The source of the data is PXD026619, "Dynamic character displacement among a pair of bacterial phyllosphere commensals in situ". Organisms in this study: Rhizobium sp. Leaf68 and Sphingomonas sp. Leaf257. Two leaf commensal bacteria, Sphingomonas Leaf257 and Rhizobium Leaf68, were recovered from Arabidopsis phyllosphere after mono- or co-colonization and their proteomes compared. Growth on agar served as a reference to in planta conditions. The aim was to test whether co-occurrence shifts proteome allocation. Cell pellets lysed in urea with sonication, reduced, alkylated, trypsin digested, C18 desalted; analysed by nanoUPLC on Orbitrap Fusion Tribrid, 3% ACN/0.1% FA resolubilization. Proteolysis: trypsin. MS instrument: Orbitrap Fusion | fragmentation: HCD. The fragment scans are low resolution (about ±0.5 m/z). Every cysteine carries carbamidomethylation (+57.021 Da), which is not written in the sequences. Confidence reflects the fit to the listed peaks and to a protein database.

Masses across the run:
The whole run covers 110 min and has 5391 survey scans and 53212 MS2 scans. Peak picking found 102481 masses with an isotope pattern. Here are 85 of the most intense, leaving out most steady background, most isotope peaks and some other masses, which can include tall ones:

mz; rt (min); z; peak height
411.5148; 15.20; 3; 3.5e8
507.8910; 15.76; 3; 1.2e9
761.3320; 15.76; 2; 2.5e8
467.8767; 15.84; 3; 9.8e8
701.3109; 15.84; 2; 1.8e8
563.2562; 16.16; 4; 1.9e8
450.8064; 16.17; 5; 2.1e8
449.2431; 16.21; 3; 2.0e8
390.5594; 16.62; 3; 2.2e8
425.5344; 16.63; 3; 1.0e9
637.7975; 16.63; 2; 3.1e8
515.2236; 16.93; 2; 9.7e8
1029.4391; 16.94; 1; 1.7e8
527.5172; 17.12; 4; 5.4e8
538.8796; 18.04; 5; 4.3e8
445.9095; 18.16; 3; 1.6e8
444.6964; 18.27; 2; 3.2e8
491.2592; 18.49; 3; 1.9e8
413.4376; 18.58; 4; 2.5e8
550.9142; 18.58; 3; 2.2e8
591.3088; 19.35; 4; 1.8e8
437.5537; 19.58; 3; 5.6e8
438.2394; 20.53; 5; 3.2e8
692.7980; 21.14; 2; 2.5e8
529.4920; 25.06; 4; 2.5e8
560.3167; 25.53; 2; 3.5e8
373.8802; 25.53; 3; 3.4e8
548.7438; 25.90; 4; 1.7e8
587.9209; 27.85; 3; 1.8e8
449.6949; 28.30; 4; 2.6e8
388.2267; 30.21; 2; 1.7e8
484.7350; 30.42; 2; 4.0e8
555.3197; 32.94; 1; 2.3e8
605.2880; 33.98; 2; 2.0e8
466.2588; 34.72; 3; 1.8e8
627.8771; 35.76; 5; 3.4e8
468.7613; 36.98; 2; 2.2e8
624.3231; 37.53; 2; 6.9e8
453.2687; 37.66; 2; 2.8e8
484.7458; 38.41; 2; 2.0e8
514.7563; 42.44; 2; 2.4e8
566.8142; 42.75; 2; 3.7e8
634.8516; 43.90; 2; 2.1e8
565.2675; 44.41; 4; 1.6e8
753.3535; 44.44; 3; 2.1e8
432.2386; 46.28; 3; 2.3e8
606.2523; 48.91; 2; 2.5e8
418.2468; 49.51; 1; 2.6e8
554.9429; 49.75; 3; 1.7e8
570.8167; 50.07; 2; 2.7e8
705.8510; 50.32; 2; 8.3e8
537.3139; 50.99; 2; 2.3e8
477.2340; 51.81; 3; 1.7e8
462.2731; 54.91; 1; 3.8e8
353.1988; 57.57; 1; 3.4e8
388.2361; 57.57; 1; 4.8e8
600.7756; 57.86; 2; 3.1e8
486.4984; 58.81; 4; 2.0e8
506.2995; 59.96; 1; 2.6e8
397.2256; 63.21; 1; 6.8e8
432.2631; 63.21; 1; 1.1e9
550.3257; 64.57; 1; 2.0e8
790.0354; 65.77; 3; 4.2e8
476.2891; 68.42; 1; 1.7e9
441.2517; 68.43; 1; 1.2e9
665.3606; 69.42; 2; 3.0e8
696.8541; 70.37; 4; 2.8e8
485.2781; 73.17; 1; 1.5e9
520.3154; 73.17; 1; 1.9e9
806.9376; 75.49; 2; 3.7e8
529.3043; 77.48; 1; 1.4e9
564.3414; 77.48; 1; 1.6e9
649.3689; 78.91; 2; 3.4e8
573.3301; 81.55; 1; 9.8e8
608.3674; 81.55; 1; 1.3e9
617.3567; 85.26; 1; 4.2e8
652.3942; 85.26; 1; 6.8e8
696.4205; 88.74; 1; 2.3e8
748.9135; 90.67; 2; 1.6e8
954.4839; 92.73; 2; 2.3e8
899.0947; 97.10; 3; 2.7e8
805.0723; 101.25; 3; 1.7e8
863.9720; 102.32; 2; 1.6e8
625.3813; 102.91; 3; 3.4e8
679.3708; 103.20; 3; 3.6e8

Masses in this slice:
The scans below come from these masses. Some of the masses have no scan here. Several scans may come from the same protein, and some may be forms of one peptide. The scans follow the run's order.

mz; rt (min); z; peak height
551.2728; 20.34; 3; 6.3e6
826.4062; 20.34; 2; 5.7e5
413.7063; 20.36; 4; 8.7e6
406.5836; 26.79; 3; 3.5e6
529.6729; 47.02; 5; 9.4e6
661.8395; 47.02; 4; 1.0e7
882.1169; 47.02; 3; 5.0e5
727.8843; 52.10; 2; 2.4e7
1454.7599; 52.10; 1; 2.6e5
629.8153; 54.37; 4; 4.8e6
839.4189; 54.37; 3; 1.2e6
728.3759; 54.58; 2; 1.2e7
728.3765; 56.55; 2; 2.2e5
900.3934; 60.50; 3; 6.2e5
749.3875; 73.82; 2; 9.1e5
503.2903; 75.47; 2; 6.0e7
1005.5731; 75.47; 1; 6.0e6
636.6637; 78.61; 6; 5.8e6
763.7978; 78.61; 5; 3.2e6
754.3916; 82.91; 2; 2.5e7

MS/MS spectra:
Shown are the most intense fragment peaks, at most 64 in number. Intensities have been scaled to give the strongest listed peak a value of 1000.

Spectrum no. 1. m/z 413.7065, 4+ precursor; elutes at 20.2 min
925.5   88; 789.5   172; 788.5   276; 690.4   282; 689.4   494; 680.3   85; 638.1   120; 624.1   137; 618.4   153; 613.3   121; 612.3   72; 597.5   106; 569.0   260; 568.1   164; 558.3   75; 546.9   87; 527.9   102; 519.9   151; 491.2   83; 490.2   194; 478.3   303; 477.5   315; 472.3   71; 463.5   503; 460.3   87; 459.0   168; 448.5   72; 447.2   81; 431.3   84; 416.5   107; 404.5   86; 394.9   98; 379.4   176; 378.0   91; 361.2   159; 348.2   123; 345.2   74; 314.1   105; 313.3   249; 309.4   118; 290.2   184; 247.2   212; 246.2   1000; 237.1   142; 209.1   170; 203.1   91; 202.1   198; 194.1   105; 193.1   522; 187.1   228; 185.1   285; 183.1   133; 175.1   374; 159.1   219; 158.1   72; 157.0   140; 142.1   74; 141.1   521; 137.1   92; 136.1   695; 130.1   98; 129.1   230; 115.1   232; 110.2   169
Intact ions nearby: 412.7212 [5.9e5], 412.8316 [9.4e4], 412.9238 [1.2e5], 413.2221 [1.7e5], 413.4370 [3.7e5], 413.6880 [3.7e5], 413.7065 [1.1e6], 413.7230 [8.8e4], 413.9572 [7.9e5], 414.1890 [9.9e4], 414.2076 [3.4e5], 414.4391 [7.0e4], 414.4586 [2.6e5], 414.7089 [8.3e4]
Annotation:
* 175.1 = y1+ +R
* 361.2 = y3+ +DA
* 490.2 = y4+ +E
* 618.4 = y5+ +K
* 689.4 = y6+ +A
* 345.2 = y6++
* 788.5 = y7+ +V
* 394.9 = y7++
* 925.5 = y8+ +H
* 463.5 = y8++
* 519.9 = y9++ +I
* 187.1 = b2+ +AD
* 472.3 = y4-H2O+
* 159.1 = a2+
* 246.2 = y2+ or a3+
* 110.2 = imm. H
* 491.2 = y4+ M+1
* 690.4 = y6+ M+1
* 789.5 = y7+ M+1
Candidate peptides:
1. ADSNEPIHVAKEDAR: high, 99%

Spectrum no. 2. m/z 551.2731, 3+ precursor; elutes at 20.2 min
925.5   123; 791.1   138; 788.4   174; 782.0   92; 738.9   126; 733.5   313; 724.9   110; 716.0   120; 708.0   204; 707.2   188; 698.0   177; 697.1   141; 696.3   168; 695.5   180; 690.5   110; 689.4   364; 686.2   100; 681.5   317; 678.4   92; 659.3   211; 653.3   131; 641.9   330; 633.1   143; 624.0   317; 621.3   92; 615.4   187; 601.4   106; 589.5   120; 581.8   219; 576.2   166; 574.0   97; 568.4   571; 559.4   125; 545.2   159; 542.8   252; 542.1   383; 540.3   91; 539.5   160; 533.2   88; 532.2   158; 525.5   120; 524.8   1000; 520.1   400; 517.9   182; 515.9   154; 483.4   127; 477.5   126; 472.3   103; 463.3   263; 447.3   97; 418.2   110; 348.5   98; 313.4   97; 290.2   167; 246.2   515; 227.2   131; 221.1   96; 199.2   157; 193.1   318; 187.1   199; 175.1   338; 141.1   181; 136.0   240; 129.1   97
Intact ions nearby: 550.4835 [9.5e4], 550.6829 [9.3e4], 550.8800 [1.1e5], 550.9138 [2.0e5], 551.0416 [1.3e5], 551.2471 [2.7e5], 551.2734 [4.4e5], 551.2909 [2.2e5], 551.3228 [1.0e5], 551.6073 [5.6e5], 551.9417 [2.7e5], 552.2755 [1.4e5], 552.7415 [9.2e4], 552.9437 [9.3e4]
The same neutral mass as scan 1, at another charge and at about the same time. The peaks in common include that scan's b2+, y1+, y6+, y7+, y8+, y8++ and y9++.
Annotation:
* 175.1 = y1+ +R
* 689.4 = y6+
* 788.4 = y7+ +V
* 925.5 = y8+ +H
* 463.3 = y8++
* 520.1 = y9++ +I
* 568.4 = y10++ +P
* 633.1 = y11++ +E
* 733.5 = y13++ +SN
* 791.1 = y14++ +D
* 187.1 = b2+ +AD
* 517.9 = b10++
* 581.8 = b11++ +K
* 472.3 = y4-H2O+
* 246.2 = y2+ or a3+
* 690.5 = y6+ M+1
Candidate peptides:
1. ADSNEPIHVAKEDAR: high, 99%

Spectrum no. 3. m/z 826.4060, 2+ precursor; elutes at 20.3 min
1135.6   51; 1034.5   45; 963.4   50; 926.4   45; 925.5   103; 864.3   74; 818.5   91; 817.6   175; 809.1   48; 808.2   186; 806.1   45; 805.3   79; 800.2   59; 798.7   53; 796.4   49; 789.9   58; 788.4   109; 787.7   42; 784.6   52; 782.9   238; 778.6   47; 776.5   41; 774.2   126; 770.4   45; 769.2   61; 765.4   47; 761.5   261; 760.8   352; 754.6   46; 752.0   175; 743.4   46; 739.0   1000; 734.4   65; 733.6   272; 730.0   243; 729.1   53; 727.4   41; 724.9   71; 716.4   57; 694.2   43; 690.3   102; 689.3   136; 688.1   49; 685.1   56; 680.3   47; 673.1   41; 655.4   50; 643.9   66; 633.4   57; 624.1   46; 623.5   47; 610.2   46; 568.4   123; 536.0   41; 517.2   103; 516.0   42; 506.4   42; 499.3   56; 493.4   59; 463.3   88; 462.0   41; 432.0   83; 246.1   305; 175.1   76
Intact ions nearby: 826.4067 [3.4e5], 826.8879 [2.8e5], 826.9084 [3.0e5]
The same neutral mass as scan 2, in a different charge state and at about the same time. The peaks in common include that scan's y1+, y6+, y7+, y8+, y8++, y10++ and y13++.
Annotation:
* 175.1 = y1+ +R
* 689.3 = y6+
* 788.4 = y7+ +V
* 925.5 = y8+ +H
* 463.3 = y8++
* 1135.6 = y10+ +PI
* 568.4 = y10++
* 733.6 = y13++ +SNE
* 517.2 = b5+
* 727.4 = b7+ +PI
* 864.3 = b8+ +H
* 963.4 = b9+ +V
* 1034.5 = b10+ +A
* 246.1 = y2+ or a3+
* 817.6 = precursor-H2O++
* 926.4 = y8+ M+1
Candidate peptides:
1. ADSNEPIHVAKEDAR: high, 99%

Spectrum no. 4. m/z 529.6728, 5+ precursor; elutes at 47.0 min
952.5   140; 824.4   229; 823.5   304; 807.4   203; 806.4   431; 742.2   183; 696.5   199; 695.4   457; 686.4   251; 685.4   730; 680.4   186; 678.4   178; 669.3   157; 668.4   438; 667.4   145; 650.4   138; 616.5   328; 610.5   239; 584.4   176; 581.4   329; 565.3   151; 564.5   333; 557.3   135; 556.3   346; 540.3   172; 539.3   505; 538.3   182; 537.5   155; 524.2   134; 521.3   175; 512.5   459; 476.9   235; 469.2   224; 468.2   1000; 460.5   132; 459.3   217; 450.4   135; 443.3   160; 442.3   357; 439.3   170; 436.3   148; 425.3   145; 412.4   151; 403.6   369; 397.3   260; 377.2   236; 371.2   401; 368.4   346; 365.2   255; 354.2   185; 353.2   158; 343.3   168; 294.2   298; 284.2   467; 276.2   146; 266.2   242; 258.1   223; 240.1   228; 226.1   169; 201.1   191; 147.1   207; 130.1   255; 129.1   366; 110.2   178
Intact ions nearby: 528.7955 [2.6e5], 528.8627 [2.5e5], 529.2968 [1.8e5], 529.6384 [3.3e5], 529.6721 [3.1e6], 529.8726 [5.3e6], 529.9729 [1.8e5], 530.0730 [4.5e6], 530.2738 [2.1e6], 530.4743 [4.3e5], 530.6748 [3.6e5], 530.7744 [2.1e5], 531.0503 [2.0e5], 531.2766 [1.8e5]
Annotation:
* 147.1 = y1+ +K
* 284.2 = y2+ +H
* 397.3 = y3+ +L
* 468.2 = y4+ +A
* 581.4 = y5+ +I
* 695.4 = y6+ +N
* 823.5 = y7+ +Q
* 412.4 = y7++
* 952.5 = y8+ +E
* 476.9 = y8++
* 584.4 = y11++ +GSA
* 742.2 = y14++ +AED
* 616.5 = y18+++
* 258.1 = b2+ +KE
* 371.2 = b3+ +L
* 442.3 = b4+ +A
* 556.3 = b5+ +N
* 685.4 = b6+ +E
* 129.1 = y1-H2O+
* 266.2 = y2-H2O+
* 678.4 = y6-NH3+
* 806.4 = y7-NH3+
* 240.1 = b2-H2O+
* 354.2 = b3-NH3+
* 425.3 = b4-NH3+
* 538.3 = b5-H2O+
* 539.3 = b5-NH3+
* 667.4 = b6-H2O+
* 668.4 = b6-NH3+
* 343.3 = a3+ or b6++
* 512.5 = y9++ or b15+++
* 110.2 = imm. H
* 469.2 = y4+ M+1
* 540.3 = b5-NH3+ M+1
* 557.3 = b5+ M+1
* 669.3 = b6-NH3+ M+1
* 686.4 = b6+ M+1
* 696.5 = y6+ M+1
* 807.4 = y7-NH3+ M+1
Candidate peptides:
1. KELANELGVHAAEDGSAEQNIALHK: high, 99%

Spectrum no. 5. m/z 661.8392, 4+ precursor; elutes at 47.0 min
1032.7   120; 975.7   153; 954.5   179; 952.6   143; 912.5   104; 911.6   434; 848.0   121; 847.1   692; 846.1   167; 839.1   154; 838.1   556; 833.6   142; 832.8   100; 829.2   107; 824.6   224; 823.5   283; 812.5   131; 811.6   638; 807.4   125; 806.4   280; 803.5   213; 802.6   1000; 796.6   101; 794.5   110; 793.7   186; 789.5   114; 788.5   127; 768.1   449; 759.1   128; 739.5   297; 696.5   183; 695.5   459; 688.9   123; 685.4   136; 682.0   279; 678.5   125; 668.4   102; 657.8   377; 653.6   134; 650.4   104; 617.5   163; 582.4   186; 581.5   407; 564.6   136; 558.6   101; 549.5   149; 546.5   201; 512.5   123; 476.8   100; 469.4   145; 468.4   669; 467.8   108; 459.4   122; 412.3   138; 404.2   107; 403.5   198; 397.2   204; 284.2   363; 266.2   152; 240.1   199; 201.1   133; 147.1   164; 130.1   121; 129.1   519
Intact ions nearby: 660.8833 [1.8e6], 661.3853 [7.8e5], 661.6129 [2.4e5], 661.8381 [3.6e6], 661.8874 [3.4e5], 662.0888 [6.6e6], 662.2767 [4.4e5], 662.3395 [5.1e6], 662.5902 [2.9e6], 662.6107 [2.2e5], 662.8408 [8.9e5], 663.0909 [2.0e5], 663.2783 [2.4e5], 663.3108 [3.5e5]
The same neutral mass as scan 4, in a different charge state and at about the same time. The peaks in common include scan 4's y2+, y3+, y4+, y5+, y6+, y7+, y8+ and y8++.
Annotation:
* 147.1 = y1+ +K
* 284.2 = y2+ +H
* 397.2 = y3+ +L
* 468.4 = y4+ +A
* 581.5 = y5+ +I
* 695.5 = y6+ +N
* 823.5 = y7+ +Q
* 952.6 = y8+ +E
* 476.8 = y8++
* 846.1 = y16++
* 685.4 = b6+
* 954.5 = b9+ +LGV
* 546.5 = b10++ +H
* 617.5 = b12++ +AA
* 682.0 = b13++ +E
* 739.5 = b14++ +D
* 768.1 = b15++ +G
* 811.6 = b16++ +S
* 847.1 = b17++ +A
* 911.6 = b18++ +E
* 975.7 = b19++ +Q
* 1032.7 = b20++ +N
* 129.1 = y1-H2O+
* 678.5 = y6-NH3+
* 668.4 = b6-NH3+
* 802.6 = b16-H2O++
* 838.1 = b17-H2O++
* 412.3 = y7++ or b12+++
* 512.5 = y9++ or b15+++
* 759.1 = b15-H2O++ or y22+++
* 469.4 = y4+ M+1
* 582.4 = y5+ M+1
* 696.5 = y6+ M+1
Candidate peptides:
1. KELANELGVHAAEDGSAEQNIALHK: high, 99%

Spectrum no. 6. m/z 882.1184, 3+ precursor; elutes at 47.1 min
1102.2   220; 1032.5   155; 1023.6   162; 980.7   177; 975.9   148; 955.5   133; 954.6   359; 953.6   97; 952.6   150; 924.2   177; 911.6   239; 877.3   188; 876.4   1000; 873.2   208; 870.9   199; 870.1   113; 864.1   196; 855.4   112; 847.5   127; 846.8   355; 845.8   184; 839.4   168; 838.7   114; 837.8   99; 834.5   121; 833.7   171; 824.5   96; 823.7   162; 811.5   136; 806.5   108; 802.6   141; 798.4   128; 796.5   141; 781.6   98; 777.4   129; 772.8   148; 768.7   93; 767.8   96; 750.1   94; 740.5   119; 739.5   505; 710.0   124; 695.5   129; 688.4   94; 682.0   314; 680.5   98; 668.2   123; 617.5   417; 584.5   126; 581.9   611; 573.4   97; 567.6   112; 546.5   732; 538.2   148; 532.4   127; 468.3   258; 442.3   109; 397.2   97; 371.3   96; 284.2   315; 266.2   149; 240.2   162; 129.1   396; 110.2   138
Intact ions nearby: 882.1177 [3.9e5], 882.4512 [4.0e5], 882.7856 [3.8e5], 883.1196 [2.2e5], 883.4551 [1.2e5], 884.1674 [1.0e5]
Same neutral mass as scan 5, in a different charge state and at about the same time. Shared peaks include that scan's b18++, b20++, y2+, y3+, y4+, y6+, y8+ and y16++.
Annotation:
* 284.2 = y2+ +HK
* 397.2 = y3+ +L
* 468.3 = y4+ +A
* 695.5 = y6+ +NI
* 952.6 = y8+ +EQ
* 1023.6 = y9+ +A
* 584.5 = y11++ +GS
* 777.4 = y15++
* 845.8 = y16++ +H
* 924.2 = y18++ +GV
* 980.7 = y19++ +L
* 1102.2 = y21++ +NE
* 371.3 = b3+ +KEL
* 442.3 = b4+ +A
* 798.4 = b7+ +NEL
* 855.4 = b8+ +G
* 954.6 = b9+ +V
* 546.5 = b10++ +H
* 581.9 = b11++ +A
* 617.5 = b12++ +A
* 682.0 = b13++ +E
* 739.5 = b14++ +D
* 811.5 = b16++ +GS
* 846.8 = b17++ +A
* 911.6 = b18++ +E
* 1032.5 = b20++ +QN
* 129.1 = y1-H2O+
* 266.2 = y2-H2O+
* 806.5 = y7-NH3+
* 240.2 = b2-H2O+
* 802.6 = b16-H2O++
* 876.4 = precursor-H2O+++
* 110.2 = imm. H
* 953.6 = y8+ M+1
* 955.5 = b9+ M+1
Candidate peptides:
1. KELANELGVHAAEDGSAEQNIALHK: high, 99%

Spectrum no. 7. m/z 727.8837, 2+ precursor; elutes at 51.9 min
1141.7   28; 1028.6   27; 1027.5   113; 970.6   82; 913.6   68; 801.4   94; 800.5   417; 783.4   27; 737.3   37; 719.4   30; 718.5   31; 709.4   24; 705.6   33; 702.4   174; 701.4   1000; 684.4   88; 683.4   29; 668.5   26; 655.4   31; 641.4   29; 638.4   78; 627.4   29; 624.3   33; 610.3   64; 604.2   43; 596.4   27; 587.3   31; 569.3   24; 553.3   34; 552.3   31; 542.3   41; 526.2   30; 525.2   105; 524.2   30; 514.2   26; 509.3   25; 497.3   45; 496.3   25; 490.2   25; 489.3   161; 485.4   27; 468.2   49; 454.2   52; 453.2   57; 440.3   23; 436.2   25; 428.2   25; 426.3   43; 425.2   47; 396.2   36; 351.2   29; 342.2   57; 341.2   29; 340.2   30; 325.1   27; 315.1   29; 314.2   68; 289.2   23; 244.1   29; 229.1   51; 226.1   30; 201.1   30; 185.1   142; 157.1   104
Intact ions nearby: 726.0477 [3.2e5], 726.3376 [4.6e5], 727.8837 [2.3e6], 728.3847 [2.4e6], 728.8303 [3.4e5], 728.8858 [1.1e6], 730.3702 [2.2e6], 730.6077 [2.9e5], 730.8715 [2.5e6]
Annotation:
* 289.2 = y2+ +RN
* 489.3 = y4+ +SL
* 604.2 = y5+ +D
* 701.4 = y6+ +P
* 800.5 = y7+ +V
* 913.6 = y8+ +I
* 970.6 = y9+ +G
* 1027.5 = y10+ +G
* 1141.7 = y11+ +N
* 185.1 = b2+ +LA
* 314.2 = b3+ +E
* 428.2 = b4+ +N
* 485.4 = b5+ +G
* 542.3 = b6+ +G
* 655.4 = b7+ +I
* 587.3 = y5-NH3+
* 683.4 = y6-H2O+
* 684.4 = y6-NH3+
* 783.4 = y7-NH3+
* 468.2 = b5-NH3+
* 524.2 = b6-H2O+
* 525.2 = b6-NH3+
* 638.4 = b7-NH3+
* 737.3 = b8-NH3+
* 157.1 = a2+
* 490.2 = y4+ M+1
* 526.2 = b6-NH3+ M+1
* 702.4 = y6+ M+1
* 801.4 = y7+ M+1
* 1028.6 = y10+ M+1
Candidate peptides:
1. LAENGGIVPDSLRN: high, 99%

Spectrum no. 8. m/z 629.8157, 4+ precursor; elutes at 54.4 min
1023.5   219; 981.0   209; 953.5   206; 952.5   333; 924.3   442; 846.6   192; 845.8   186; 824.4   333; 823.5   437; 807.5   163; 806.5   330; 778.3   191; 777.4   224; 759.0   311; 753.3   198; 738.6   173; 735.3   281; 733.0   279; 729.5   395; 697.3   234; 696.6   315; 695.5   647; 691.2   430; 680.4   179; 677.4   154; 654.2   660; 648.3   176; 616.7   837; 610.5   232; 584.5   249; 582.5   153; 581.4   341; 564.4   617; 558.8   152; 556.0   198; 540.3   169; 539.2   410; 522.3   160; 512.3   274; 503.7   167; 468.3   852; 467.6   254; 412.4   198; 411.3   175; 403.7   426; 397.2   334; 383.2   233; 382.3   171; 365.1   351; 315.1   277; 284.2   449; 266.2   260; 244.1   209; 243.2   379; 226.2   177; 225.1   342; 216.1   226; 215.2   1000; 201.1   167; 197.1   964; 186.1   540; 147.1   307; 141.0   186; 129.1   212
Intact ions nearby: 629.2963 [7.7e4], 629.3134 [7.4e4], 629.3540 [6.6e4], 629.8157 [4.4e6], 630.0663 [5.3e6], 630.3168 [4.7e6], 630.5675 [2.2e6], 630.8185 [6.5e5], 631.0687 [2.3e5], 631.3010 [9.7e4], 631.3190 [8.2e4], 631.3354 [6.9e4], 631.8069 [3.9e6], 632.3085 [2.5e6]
Compared with scan 4, the neutral mass is about 128.09 Da lighter. Shared peaks include scan 4's y4+, y5+, y6+, y7+, y7++, y8+, y11++ and y18+++. Shifted by that mass: that scan's b3+ to 243.2 (b2+ here).
Annotation:
* 147.1 = y1+ +K
* 284.2 = y2+ +H
* 397.2 = y3+ +L
* 468.3 = y4+ +A
* 581.4 = y5+ +I
* 695.5 = y6+ +N
* 823.5 = y7+ +Q
* 412.4 = y7++
* 952.5 = y8+ +E
* 1023.5 = y9+ +A
* 556.0 = y10++ +S
* 584.5 = y11++ +G
* 777.4 = y15++
* 845.8 = y16++ +H
* 924.3 = y18++ +GV
* 616.7 = y18+++
* 654.2 = y19+++ +L
* 735.3 = y21+++ +NE
* 759.0 = y22+++ +A
* 243.2 = b2+ +EL
* 129.1 = y1-H2O+
* 266.2 = y2-H2O+
* 677.4 = y6-H2O+
* 733.0 = y14-H2O++
* 225.1 = b2-H2O+
* 411.3 = b4-NH3+
* 215.2 = a2+
* 564.4 = y16+++ or y5-NH3+
* 582.5 = y5+ M+1
* 696.6 = y6+ M+1
* 953.5 = y8+ M+1
Candidate peptides:
1. ELANELGVHAAEDGSAEQNIALHK: high, 99%

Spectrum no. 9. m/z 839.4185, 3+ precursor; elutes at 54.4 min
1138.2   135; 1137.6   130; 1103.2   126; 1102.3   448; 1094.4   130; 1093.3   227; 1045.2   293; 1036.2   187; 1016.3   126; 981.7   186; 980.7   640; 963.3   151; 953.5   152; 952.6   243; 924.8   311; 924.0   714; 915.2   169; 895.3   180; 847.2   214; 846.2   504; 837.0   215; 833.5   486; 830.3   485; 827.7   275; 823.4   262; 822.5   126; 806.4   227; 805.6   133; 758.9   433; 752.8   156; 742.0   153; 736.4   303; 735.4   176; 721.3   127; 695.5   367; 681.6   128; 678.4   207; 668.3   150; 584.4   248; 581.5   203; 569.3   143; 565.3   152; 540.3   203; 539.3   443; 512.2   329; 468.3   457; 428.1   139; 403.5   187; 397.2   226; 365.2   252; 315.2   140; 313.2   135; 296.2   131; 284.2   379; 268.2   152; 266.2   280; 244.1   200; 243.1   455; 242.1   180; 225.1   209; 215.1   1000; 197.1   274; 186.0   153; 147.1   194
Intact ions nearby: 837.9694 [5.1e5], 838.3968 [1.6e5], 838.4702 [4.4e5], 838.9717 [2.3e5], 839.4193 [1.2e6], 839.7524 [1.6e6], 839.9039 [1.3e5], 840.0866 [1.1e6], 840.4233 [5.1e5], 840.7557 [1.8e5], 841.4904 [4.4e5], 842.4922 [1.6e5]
Same neutral mass as scan 8, at another charge and at about the same time. Shared peaks include that scan's y6+, y7+, y8+, y11++, y16++, y18++, y21+++ and y22+++.
Annotation:
* 147.1 = y1+ +K
* 284.2 = y2+ +H
* 397.2 = y3+ +L
* 468.3 = y4+ +A
* 581.5 = y5+ +I
* 695.5 = y6+ +N
* 823.4 = y7+ +Q
* 952.6 = y8+ +E
* 512.2 = y9++ +A
* 584.4 = y11++ +GS
* 742.0 = y14++ +AED
* 846.2 = y16++ +HA
* 895.3 = y17++ +V
* 924.0 = y18++ +G
* 980.7 = y19++ +L
* 1045.2 = y20++ +E
* 1102.3 = y21++ +N
* 735.4 = y21+++
* 1137.6 = y22++ +A
* 758.9 = y22+++
* 243.1 = b2+ +EL
* 428.1 = b4+ +AN
* 266.2 = y2-H2O+
* 678.4 = y6-NH3+
* 915.2 = y18-H2O++
* 1036.2 = y20-H2O++
* 1093.3 = y21-H2O++
* 225.1 = b2-H2O+
* 296.2 = b3-H2O+
* 539.3 = b5-H2O+
* 215.1 = a2+
* 833.5 = precursor-H2O+++
* 953.5 = y8+ M+1
Candidate peptides:
1. ELANELGVHAAEDGSAEQNIALHK: high, 99%

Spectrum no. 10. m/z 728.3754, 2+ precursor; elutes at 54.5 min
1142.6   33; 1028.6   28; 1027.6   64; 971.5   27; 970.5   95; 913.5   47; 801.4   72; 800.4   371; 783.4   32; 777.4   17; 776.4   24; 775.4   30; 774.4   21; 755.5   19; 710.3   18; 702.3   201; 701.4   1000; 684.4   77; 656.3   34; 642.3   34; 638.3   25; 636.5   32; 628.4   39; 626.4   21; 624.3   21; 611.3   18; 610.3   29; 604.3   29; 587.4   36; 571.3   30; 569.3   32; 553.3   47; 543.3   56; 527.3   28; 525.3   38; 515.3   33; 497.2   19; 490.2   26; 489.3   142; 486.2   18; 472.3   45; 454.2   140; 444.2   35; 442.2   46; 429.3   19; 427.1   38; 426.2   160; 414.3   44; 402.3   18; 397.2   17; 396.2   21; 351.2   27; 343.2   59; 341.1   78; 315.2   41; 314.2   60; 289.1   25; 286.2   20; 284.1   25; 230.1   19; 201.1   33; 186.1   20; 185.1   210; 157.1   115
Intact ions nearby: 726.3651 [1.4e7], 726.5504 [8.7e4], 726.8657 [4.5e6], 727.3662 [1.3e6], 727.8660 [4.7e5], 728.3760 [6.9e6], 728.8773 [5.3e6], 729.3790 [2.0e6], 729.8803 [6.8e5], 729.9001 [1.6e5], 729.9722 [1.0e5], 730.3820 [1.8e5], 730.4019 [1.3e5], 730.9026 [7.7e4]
Compared with scan 7, this peptide measures about 0.98 Da heavier. The peaks in common include that scan's y2+, y4+, y5+, y6+, y7+, y8+, y9+ and y10+.
Annotation:
* 289.1 = y2+ +RN
* 402.3 = y3+ +L
* 489.3 = y4+ +S
* 604.3 = y5+ +D
* 701.4 = y6+ +P
* 800.4 = y7+ +V
* 913.5 = y8+ +I
* 970.5 = y9+ +G
* 1027.6 = y10+ +G
* 1142.6 = y11+ +N(+0.98)
* 636.5 = y12++ +E
* 185.1 = b2+ +LA
* 314.2 = b3+ +E
* 429.3 = b4+ +N(+0.98)
* 486.2 = b5+ +G
* 543.3 = b6+ +G
* 656.3 = b7+ +I
* 755.5 = b8+ +V
* 472.3 = y4-NH3+
* 684.4 = y6-NH3+
* 783.4 = y7-NH3+
* 525.3 = b6-H2O+
* 638.3 = b7-H2O+
* 157.1 = a2+
* 286.2 = a3+
* 515.3 = a6+
* 628.4 = a7+
* 490.2 = y4+ M+1
* 702.3 = y6+ M+1
* 801.4 = y7+ M+1
* 971.5 = y9+ M+1
* 1028.6 = y10+ M+1
Candidate peptides:
1. LAEN(+0.98)GGIVPDSLRN: high, 98%

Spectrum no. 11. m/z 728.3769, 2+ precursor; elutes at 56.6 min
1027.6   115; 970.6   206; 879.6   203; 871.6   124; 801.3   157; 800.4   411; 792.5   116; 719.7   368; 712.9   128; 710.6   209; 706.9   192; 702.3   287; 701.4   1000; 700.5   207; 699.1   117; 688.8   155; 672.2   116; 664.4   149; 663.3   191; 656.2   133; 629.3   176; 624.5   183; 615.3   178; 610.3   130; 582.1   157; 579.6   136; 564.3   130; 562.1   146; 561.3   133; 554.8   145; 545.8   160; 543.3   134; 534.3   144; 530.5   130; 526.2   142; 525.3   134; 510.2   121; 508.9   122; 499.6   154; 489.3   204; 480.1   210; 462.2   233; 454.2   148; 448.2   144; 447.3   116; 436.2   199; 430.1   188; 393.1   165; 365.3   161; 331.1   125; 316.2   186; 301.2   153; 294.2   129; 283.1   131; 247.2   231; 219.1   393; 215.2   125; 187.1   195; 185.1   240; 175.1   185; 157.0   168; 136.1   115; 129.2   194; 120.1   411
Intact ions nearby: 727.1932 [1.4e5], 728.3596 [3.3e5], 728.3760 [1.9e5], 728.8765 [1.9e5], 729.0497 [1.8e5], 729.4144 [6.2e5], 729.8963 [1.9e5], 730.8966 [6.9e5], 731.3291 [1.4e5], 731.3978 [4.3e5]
The same precursor as scan 10, but 2 min later. Shared peaks include that scan's b2+, b6+, b7+, y4+, y6+, y7+, y9+ and y10+.
Annotation:
* 489.3 = y4+
* 701.4 = y6+ +PD
* 800.4 = y7+ +V
* 970.6 = y9+ +GI
* 1027.6 = y10+ +G
* 185.1 = b2+ +LA
* 543.3 = b6+
* 656.2 = b7+ +I
* 525.3 = b6-H2O+
* 526.2 = b6-NH3+
* 719.7 = precursor-H2O++
* 702.3 = y6+ M+1
* 801.3 = y7+ M+1
Candidate peptides:
1. LAEN(+0.98)GGIVPDSLRN: fairly high, 95%

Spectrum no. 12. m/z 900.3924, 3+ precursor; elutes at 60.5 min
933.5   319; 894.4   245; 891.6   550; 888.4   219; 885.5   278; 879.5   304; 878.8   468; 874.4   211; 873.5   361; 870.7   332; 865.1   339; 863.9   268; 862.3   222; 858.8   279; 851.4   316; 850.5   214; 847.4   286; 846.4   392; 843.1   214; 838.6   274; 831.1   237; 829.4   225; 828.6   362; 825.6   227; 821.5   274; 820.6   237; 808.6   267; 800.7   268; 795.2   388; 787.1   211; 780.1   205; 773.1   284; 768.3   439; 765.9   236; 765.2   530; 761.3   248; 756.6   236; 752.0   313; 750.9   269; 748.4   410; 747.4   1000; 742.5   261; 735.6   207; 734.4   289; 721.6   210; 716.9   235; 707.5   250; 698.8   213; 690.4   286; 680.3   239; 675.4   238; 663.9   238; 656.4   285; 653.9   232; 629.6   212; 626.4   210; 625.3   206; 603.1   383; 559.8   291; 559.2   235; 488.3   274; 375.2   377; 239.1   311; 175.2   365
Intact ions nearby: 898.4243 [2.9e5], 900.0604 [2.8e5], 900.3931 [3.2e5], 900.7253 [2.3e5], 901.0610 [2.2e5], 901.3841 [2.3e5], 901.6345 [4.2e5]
Annotation: none made
Candidate peptides: not identified

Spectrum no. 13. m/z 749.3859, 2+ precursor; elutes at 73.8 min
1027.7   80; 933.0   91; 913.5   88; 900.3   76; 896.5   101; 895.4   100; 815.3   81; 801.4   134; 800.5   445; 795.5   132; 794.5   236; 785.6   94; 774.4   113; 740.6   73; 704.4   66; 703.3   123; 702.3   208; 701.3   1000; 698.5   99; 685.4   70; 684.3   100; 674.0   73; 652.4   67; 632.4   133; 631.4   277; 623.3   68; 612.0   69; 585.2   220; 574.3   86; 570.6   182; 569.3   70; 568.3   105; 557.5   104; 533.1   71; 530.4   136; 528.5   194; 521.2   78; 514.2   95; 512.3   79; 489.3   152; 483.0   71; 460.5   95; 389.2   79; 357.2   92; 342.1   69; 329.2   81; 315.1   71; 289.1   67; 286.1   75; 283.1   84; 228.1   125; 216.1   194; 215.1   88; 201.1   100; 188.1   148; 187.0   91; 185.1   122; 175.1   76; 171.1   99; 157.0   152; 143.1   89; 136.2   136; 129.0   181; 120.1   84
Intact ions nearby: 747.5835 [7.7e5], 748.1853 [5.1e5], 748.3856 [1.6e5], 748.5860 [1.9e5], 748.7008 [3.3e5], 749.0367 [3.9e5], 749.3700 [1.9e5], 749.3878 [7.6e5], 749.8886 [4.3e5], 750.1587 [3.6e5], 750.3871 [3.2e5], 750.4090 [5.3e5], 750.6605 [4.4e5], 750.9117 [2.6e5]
Relative to scan 7, this peptide measures about 43.00 Da heavier. Shared peaks include that scan's y2+, y4+, y6+, y7+, y8+ and y10+. Moved by the same mass: scan 7's b2+ to 228.1, b3+ to 357.2, b5+ to 528.5, b6+ to 585.2, b7+ to 698.5.
Annotation:
* 289.1 = y2+ +RN
* 489.3 = y4+ +SL
* 701.3 = y6+ +PD
* 800.5 = y7+ +V
* 913.5 = y8+ +I
* 1027.7 = y10+ +GG
* 514.2 = y10++
* 157.0 = b1+ +(+43.01)-L
* 228.1 = b2+ +A
* 357.2 = b3+ +E
* 528.5 = b5+ +NG
* 585.2 = b6+ +G
* 698.5 = b7+ +I
* 684.3 = y6-NH3+
* 895.4 = y8-H2O+
* 896.5 = y8-NH3+
* 568.3 = b6-NH3+
* 129.0 = a1+
* 329.2 = a3+
* 740.6 = precursor-H2O++
* 702.3 = y6+ M+1
* 801.4 = y7+ M+1
Candidate peptides:
1. (+43.01)-LAENGGIVPDSLRN: fairly high, 90%

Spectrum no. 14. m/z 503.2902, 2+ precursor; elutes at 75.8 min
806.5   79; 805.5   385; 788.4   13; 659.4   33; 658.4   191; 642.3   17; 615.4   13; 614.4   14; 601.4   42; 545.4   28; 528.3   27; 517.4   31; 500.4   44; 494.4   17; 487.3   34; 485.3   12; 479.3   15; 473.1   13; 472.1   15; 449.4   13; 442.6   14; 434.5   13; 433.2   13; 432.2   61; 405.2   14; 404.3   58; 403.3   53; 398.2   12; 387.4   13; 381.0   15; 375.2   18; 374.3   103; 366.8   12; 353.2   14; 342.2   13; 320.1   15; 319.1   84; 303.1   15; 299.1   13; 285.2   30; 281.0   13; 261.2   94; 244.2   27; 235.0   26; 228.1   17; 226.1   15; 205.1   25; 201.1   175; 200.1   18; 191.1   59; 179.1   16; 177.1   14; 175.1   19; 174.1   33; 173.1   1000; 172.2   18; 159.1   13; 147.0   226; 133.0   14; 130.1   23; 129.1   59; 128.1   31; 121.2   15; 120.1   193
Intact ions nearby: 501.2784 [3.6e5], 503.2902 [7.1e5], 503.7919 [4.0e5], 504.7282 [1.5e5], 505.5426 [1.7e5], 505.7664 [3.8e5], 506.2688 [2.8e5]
Annotation:
* 147.0 = y1+ +K
* 261.2 = y2+ +N
* 374.3 = y3+ +L
* 487.3 = y4+ +I
* 601.4 = y5+ +N
* 658.4 = y6+ +G
* 805.5 = y7+ +F
* 403.3 = y7++
* 201.1 = b2+ +SI
* 129.1 = y1-H2O+
* 173.1 = a2+
* 120.1 = imm. F
* 375.2 = y3+ M+1
* 659.4 = y6+ M+1
* 806.5 = y7+ M+1
Candidate peptides:
1. SIFGNILNK: high, 99%

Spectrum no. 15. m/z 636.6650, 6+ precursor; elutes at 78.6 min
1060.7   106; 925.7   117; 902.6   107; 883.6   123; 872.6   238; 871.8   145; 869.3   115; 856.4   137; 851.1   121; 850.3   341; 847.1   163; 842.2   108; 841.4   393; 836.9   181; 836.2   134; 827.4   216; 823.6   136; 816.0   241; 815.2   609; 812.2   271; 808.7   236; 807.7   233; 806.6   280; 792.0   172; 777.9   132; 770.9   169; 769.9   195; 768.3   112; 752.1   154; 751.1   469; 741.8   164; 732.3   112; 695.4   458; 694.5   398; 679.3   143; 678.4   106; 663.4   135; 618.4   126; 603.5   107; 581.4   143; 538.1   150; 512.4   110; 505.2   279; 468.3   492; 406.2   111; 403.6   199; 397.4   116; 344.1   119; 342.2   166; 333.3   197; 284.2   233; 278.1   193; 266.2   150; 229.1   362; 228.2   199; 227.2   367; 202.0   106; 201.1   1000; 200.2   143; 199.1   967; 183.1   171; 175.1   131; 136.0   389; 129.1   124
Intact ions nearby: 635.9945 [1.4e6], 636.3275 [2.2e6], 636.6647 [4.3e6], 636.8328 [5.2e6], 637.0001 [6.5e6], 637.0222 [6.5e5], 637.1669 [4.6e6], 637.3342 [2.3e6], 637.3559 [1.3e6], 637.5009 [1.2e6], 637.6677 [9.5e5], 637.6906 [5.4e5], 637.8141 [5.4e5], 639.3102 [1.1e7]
Relative to scan 6, the neutral mass is about 1170.61 Da heavier. The peaks in common include scan 6's y2+, y3+, y4+ and y6+.
Annotation:
* 284.2 = y2+ +HK
* 397.4 = y3+ +L
* 468.3 = y4+ +A
* 581.4 = y5+ +I
* 695.4 = y6+ +N
* 823.6 = y7+ +Q
* 512.4 = y9++ +AE
* 227.2 = b2+ +LL
* 342.2 = b3+ +D
* 129.1 = y1-H2O+
* 266.2 = y2-H2O+
* 199.1 = a2+
Candidate peptides:
1. LLDLDSSLSARKELANELGVHAAEDGSAEQNIALHK: fairly high, 90%

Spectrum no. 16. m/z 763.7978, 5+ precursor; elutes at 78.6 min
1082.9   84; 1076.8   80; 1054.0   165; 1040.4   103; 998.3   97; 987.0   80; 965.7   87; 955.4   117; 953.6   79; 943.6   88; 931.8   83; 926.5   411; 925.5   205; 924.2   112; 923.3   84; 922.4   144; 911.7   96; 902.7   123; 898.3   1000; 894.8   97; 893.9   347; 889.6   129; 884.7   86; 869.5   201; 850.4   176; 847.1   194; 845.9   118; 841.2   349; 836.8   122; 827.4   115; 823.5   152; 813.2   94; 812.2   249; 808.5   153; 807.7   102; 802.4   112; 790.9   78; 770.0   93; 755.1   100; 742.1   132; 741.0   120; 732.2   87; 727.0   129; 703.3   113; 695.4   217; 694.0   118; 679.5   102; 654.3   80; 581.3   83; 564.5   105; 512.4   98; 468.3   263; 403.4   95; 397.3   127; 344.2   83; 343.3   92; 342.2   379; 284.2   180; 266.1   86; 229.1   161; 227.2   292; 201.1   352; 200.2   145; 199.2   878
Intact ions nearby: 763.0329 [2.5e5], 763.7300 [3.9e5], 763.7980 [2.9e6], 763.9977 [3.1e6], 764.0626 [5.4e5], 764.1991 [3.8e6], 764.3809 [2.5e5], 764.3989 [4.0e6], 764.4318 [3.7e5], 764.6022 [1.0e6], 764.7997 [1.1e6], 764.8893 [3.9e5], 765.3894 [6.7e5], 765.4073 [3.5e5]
The same neutral mass as scan 15, at another charge and at about the same time. Shared peaks include that scan's b3+, y2+, y3+, y4+, y5+, y6+, y7+ and y9++.
Annotation:
* 284.2 = y2+ +HK
* 397.3 = y3+ +L
* 468.3 = y4+ +A
* 581.3 = y5+ +I
* 695.4 = y6+ +N
* 823.5 = y7+ +Q
* 512.4 = y9++ +AE
* 742.1 = y14++
* 845.9 = y16++ +HA
* 924.2 = y18++ +GV
* 987.0 = y28+++
* 227.2 = b2+ +LL
* 342.2 = b3+ +D
* 926.5 = b9-H2O+
* 199.2 = a2+
Candidate peptides:
1. LLDLDSSLSARKELANELGVHAAEDGSAEQNIALHK: high, 99%

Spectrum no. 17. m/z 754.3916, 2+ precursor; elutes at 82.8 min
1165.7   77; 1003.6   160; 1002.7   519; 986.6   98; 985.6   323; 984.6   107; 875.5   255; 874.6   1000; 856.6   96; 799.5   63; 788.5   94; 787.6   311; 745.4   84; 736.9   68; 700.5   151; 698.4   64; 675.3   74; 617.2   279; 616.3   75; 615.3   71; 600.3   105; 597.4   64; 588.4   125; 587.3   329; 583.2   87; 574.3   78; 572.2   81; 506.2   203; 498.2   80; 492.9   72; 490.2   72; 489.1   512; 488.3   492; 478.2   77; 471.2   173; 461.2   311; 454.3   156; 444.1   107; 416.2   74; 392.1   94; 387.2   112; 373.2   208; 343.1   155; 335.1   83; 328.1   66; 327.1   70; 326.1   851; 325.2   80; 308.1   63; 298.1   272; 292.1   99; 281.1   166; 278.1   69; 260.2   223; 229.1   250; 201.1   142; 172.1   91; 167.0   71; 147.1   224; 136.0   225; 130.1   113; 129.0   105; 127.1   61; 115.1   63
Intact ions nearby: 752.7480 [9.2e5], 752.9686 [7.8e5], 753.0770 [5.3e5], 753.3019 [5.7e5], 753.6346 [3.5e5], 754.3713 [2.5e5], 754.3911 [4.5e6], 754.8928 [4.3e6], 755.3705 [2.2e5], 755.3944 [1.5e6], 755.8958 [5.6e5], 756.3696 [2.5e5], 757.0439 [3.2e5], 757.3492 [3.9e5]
Annotation:
* 147.1 = y1+ +K
* 260.2 = y2+ +L
* 373.2 = y3+ +L
* 488.3 = y4+ +D
* 587.3 = y5+ +V
* 700.5 = y6+ +I
* 787.6 = y7+ +S
* 874.6 = y8+ +S
* 1002.7 = y9+ +Q
* 1165.7 = y10+ +Y
* 583.2 = y10++
* 115.1 = b2+ +GG
* 172.1 = b3+ +G
* 229.1 = b4+ +G
* 343.1 = b5+ +N
* 506.2 = b6+ +Y
* 129.0 = y1-H2O+
* 130.1 = y1-NH3+
* 984.6 = y9-H2O+
* 985.6 = y9-NH3+
* 492.9 = y9-H2O++
* 574.3 = y10-H2O++
* 325.2 = b5-H2O+
* 326.1 = b5-NH3+
* 489.1 = b6-NH3+
* 616.3 = b7-H2O+
* 617.2 = b7-NH3+
* 201.1 = a4+
* 478.2 = a6+
* 745.4 = precursor-H2O++
* 136.0 = imm. Y
* 490.2 = b6-NH3+ M+1
* 588.4 = y5+ M+1
* 788.5 = y7+ M+1
* 875.5 = y8+ M+1
* 986.6 = y9-NH3+ M+1
* 1003.6 = y9+ M+1
Candidate peptides:
1. GGGGNYQSSIVDLLK: high, 99%

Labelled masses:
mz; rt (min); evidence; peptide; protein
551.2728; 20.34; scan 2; ADSNEPIHVAKEDAR; Uncharacterized protein (A0ABU5LRT1)
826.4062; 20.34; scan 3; ADSNEPIHVAKEDAR; Uncharacterized protein (A0ABU5LRT1)
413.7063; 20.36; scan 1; ADSNEPIHVAKEDAR; Uncharacterized protein (A0ABU5LRT1)
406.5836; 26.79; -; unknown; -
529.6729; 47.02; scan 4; KELANELGVHAAEDGSAEQNIALHK; DUF3597 domain-containing protein (A0ABU5LS51)
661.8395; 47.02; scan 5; KELANELGVHAAEDGSAEQNIALHK; DUF3597 domain-containing protein (A0ABU5LS51)
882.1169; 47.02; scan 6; KELANELGVHAAEDGSAEQNIALHK; DUF3597 domain-containing protein (A0ABU5LS51)
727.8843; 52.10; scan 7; LAENGGIVPDSLRN; DUF3597 domain-containing protein (A0ABU5LS51)
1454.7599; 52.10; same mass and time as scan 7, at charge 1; LAENGGIVPDSLRN; DUF3597 domain-containing protein (A0ABU5LS51)
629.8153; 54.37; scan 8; ELANELGVHAAEDGSAEQNIALHK; DUF3597 domain-containing protein (A0ABU5LS51)
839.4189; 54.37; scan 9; ELANELGVHAAEDGSAEQNIALHK; DUF3597 domain-containing protein (A0ABU5LS51)
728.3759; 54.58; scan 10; LAEN(+0.98)GGIVPDSLRN; DUF3597 domain-containing protein (A0ABU5LS51)
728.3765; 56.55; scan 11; LAEN(+0.98)GGIVPDSLRN; DUF3597 domain-containing protein (A0ABU5LS51)
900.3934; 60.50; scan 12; unknown; -
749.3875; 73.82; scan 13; (+43.01)-LAENGGIVPDSLRN; DUF3597 domain-containing protein (A0ABU5LS51)
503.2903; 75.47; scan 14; SIFGNILNK; DUF3597 domain-containing protein (A0ABU5LS51)
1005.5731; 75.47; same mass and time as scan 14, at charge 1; SIFGNILNK; DUF3597 domain-containing protein (A0ABU5LS51)
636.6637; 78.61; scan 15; LLDLDSSLSARKELANELGVHAAEDGSAEQNIALHK; DUF3597 domain-containing protein (A0ABU5LS51)
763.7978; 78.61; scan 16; LLDLDSSLSARKELANELGVHAAEDGSAEQNIALHK; DUF3597 domain-containing protein (A0ABU5LS51)
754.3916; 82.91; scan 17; GGGGNYQSSIVDLLK; DUF3597 domain-containing protein (A0ABU5LS51)

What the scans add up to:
- Scans 4, 5, 6, 7, 8, 9, 10, 11, 13, 14, 15, 16 and 17: 6 peptides of DUF3597 domain-containing protein (N4G62_12095, A0ABU5LS51, Sphingomonas sanguinis). These scans cover residues 2-10, 70-120 and 126-139 of its 139 residues.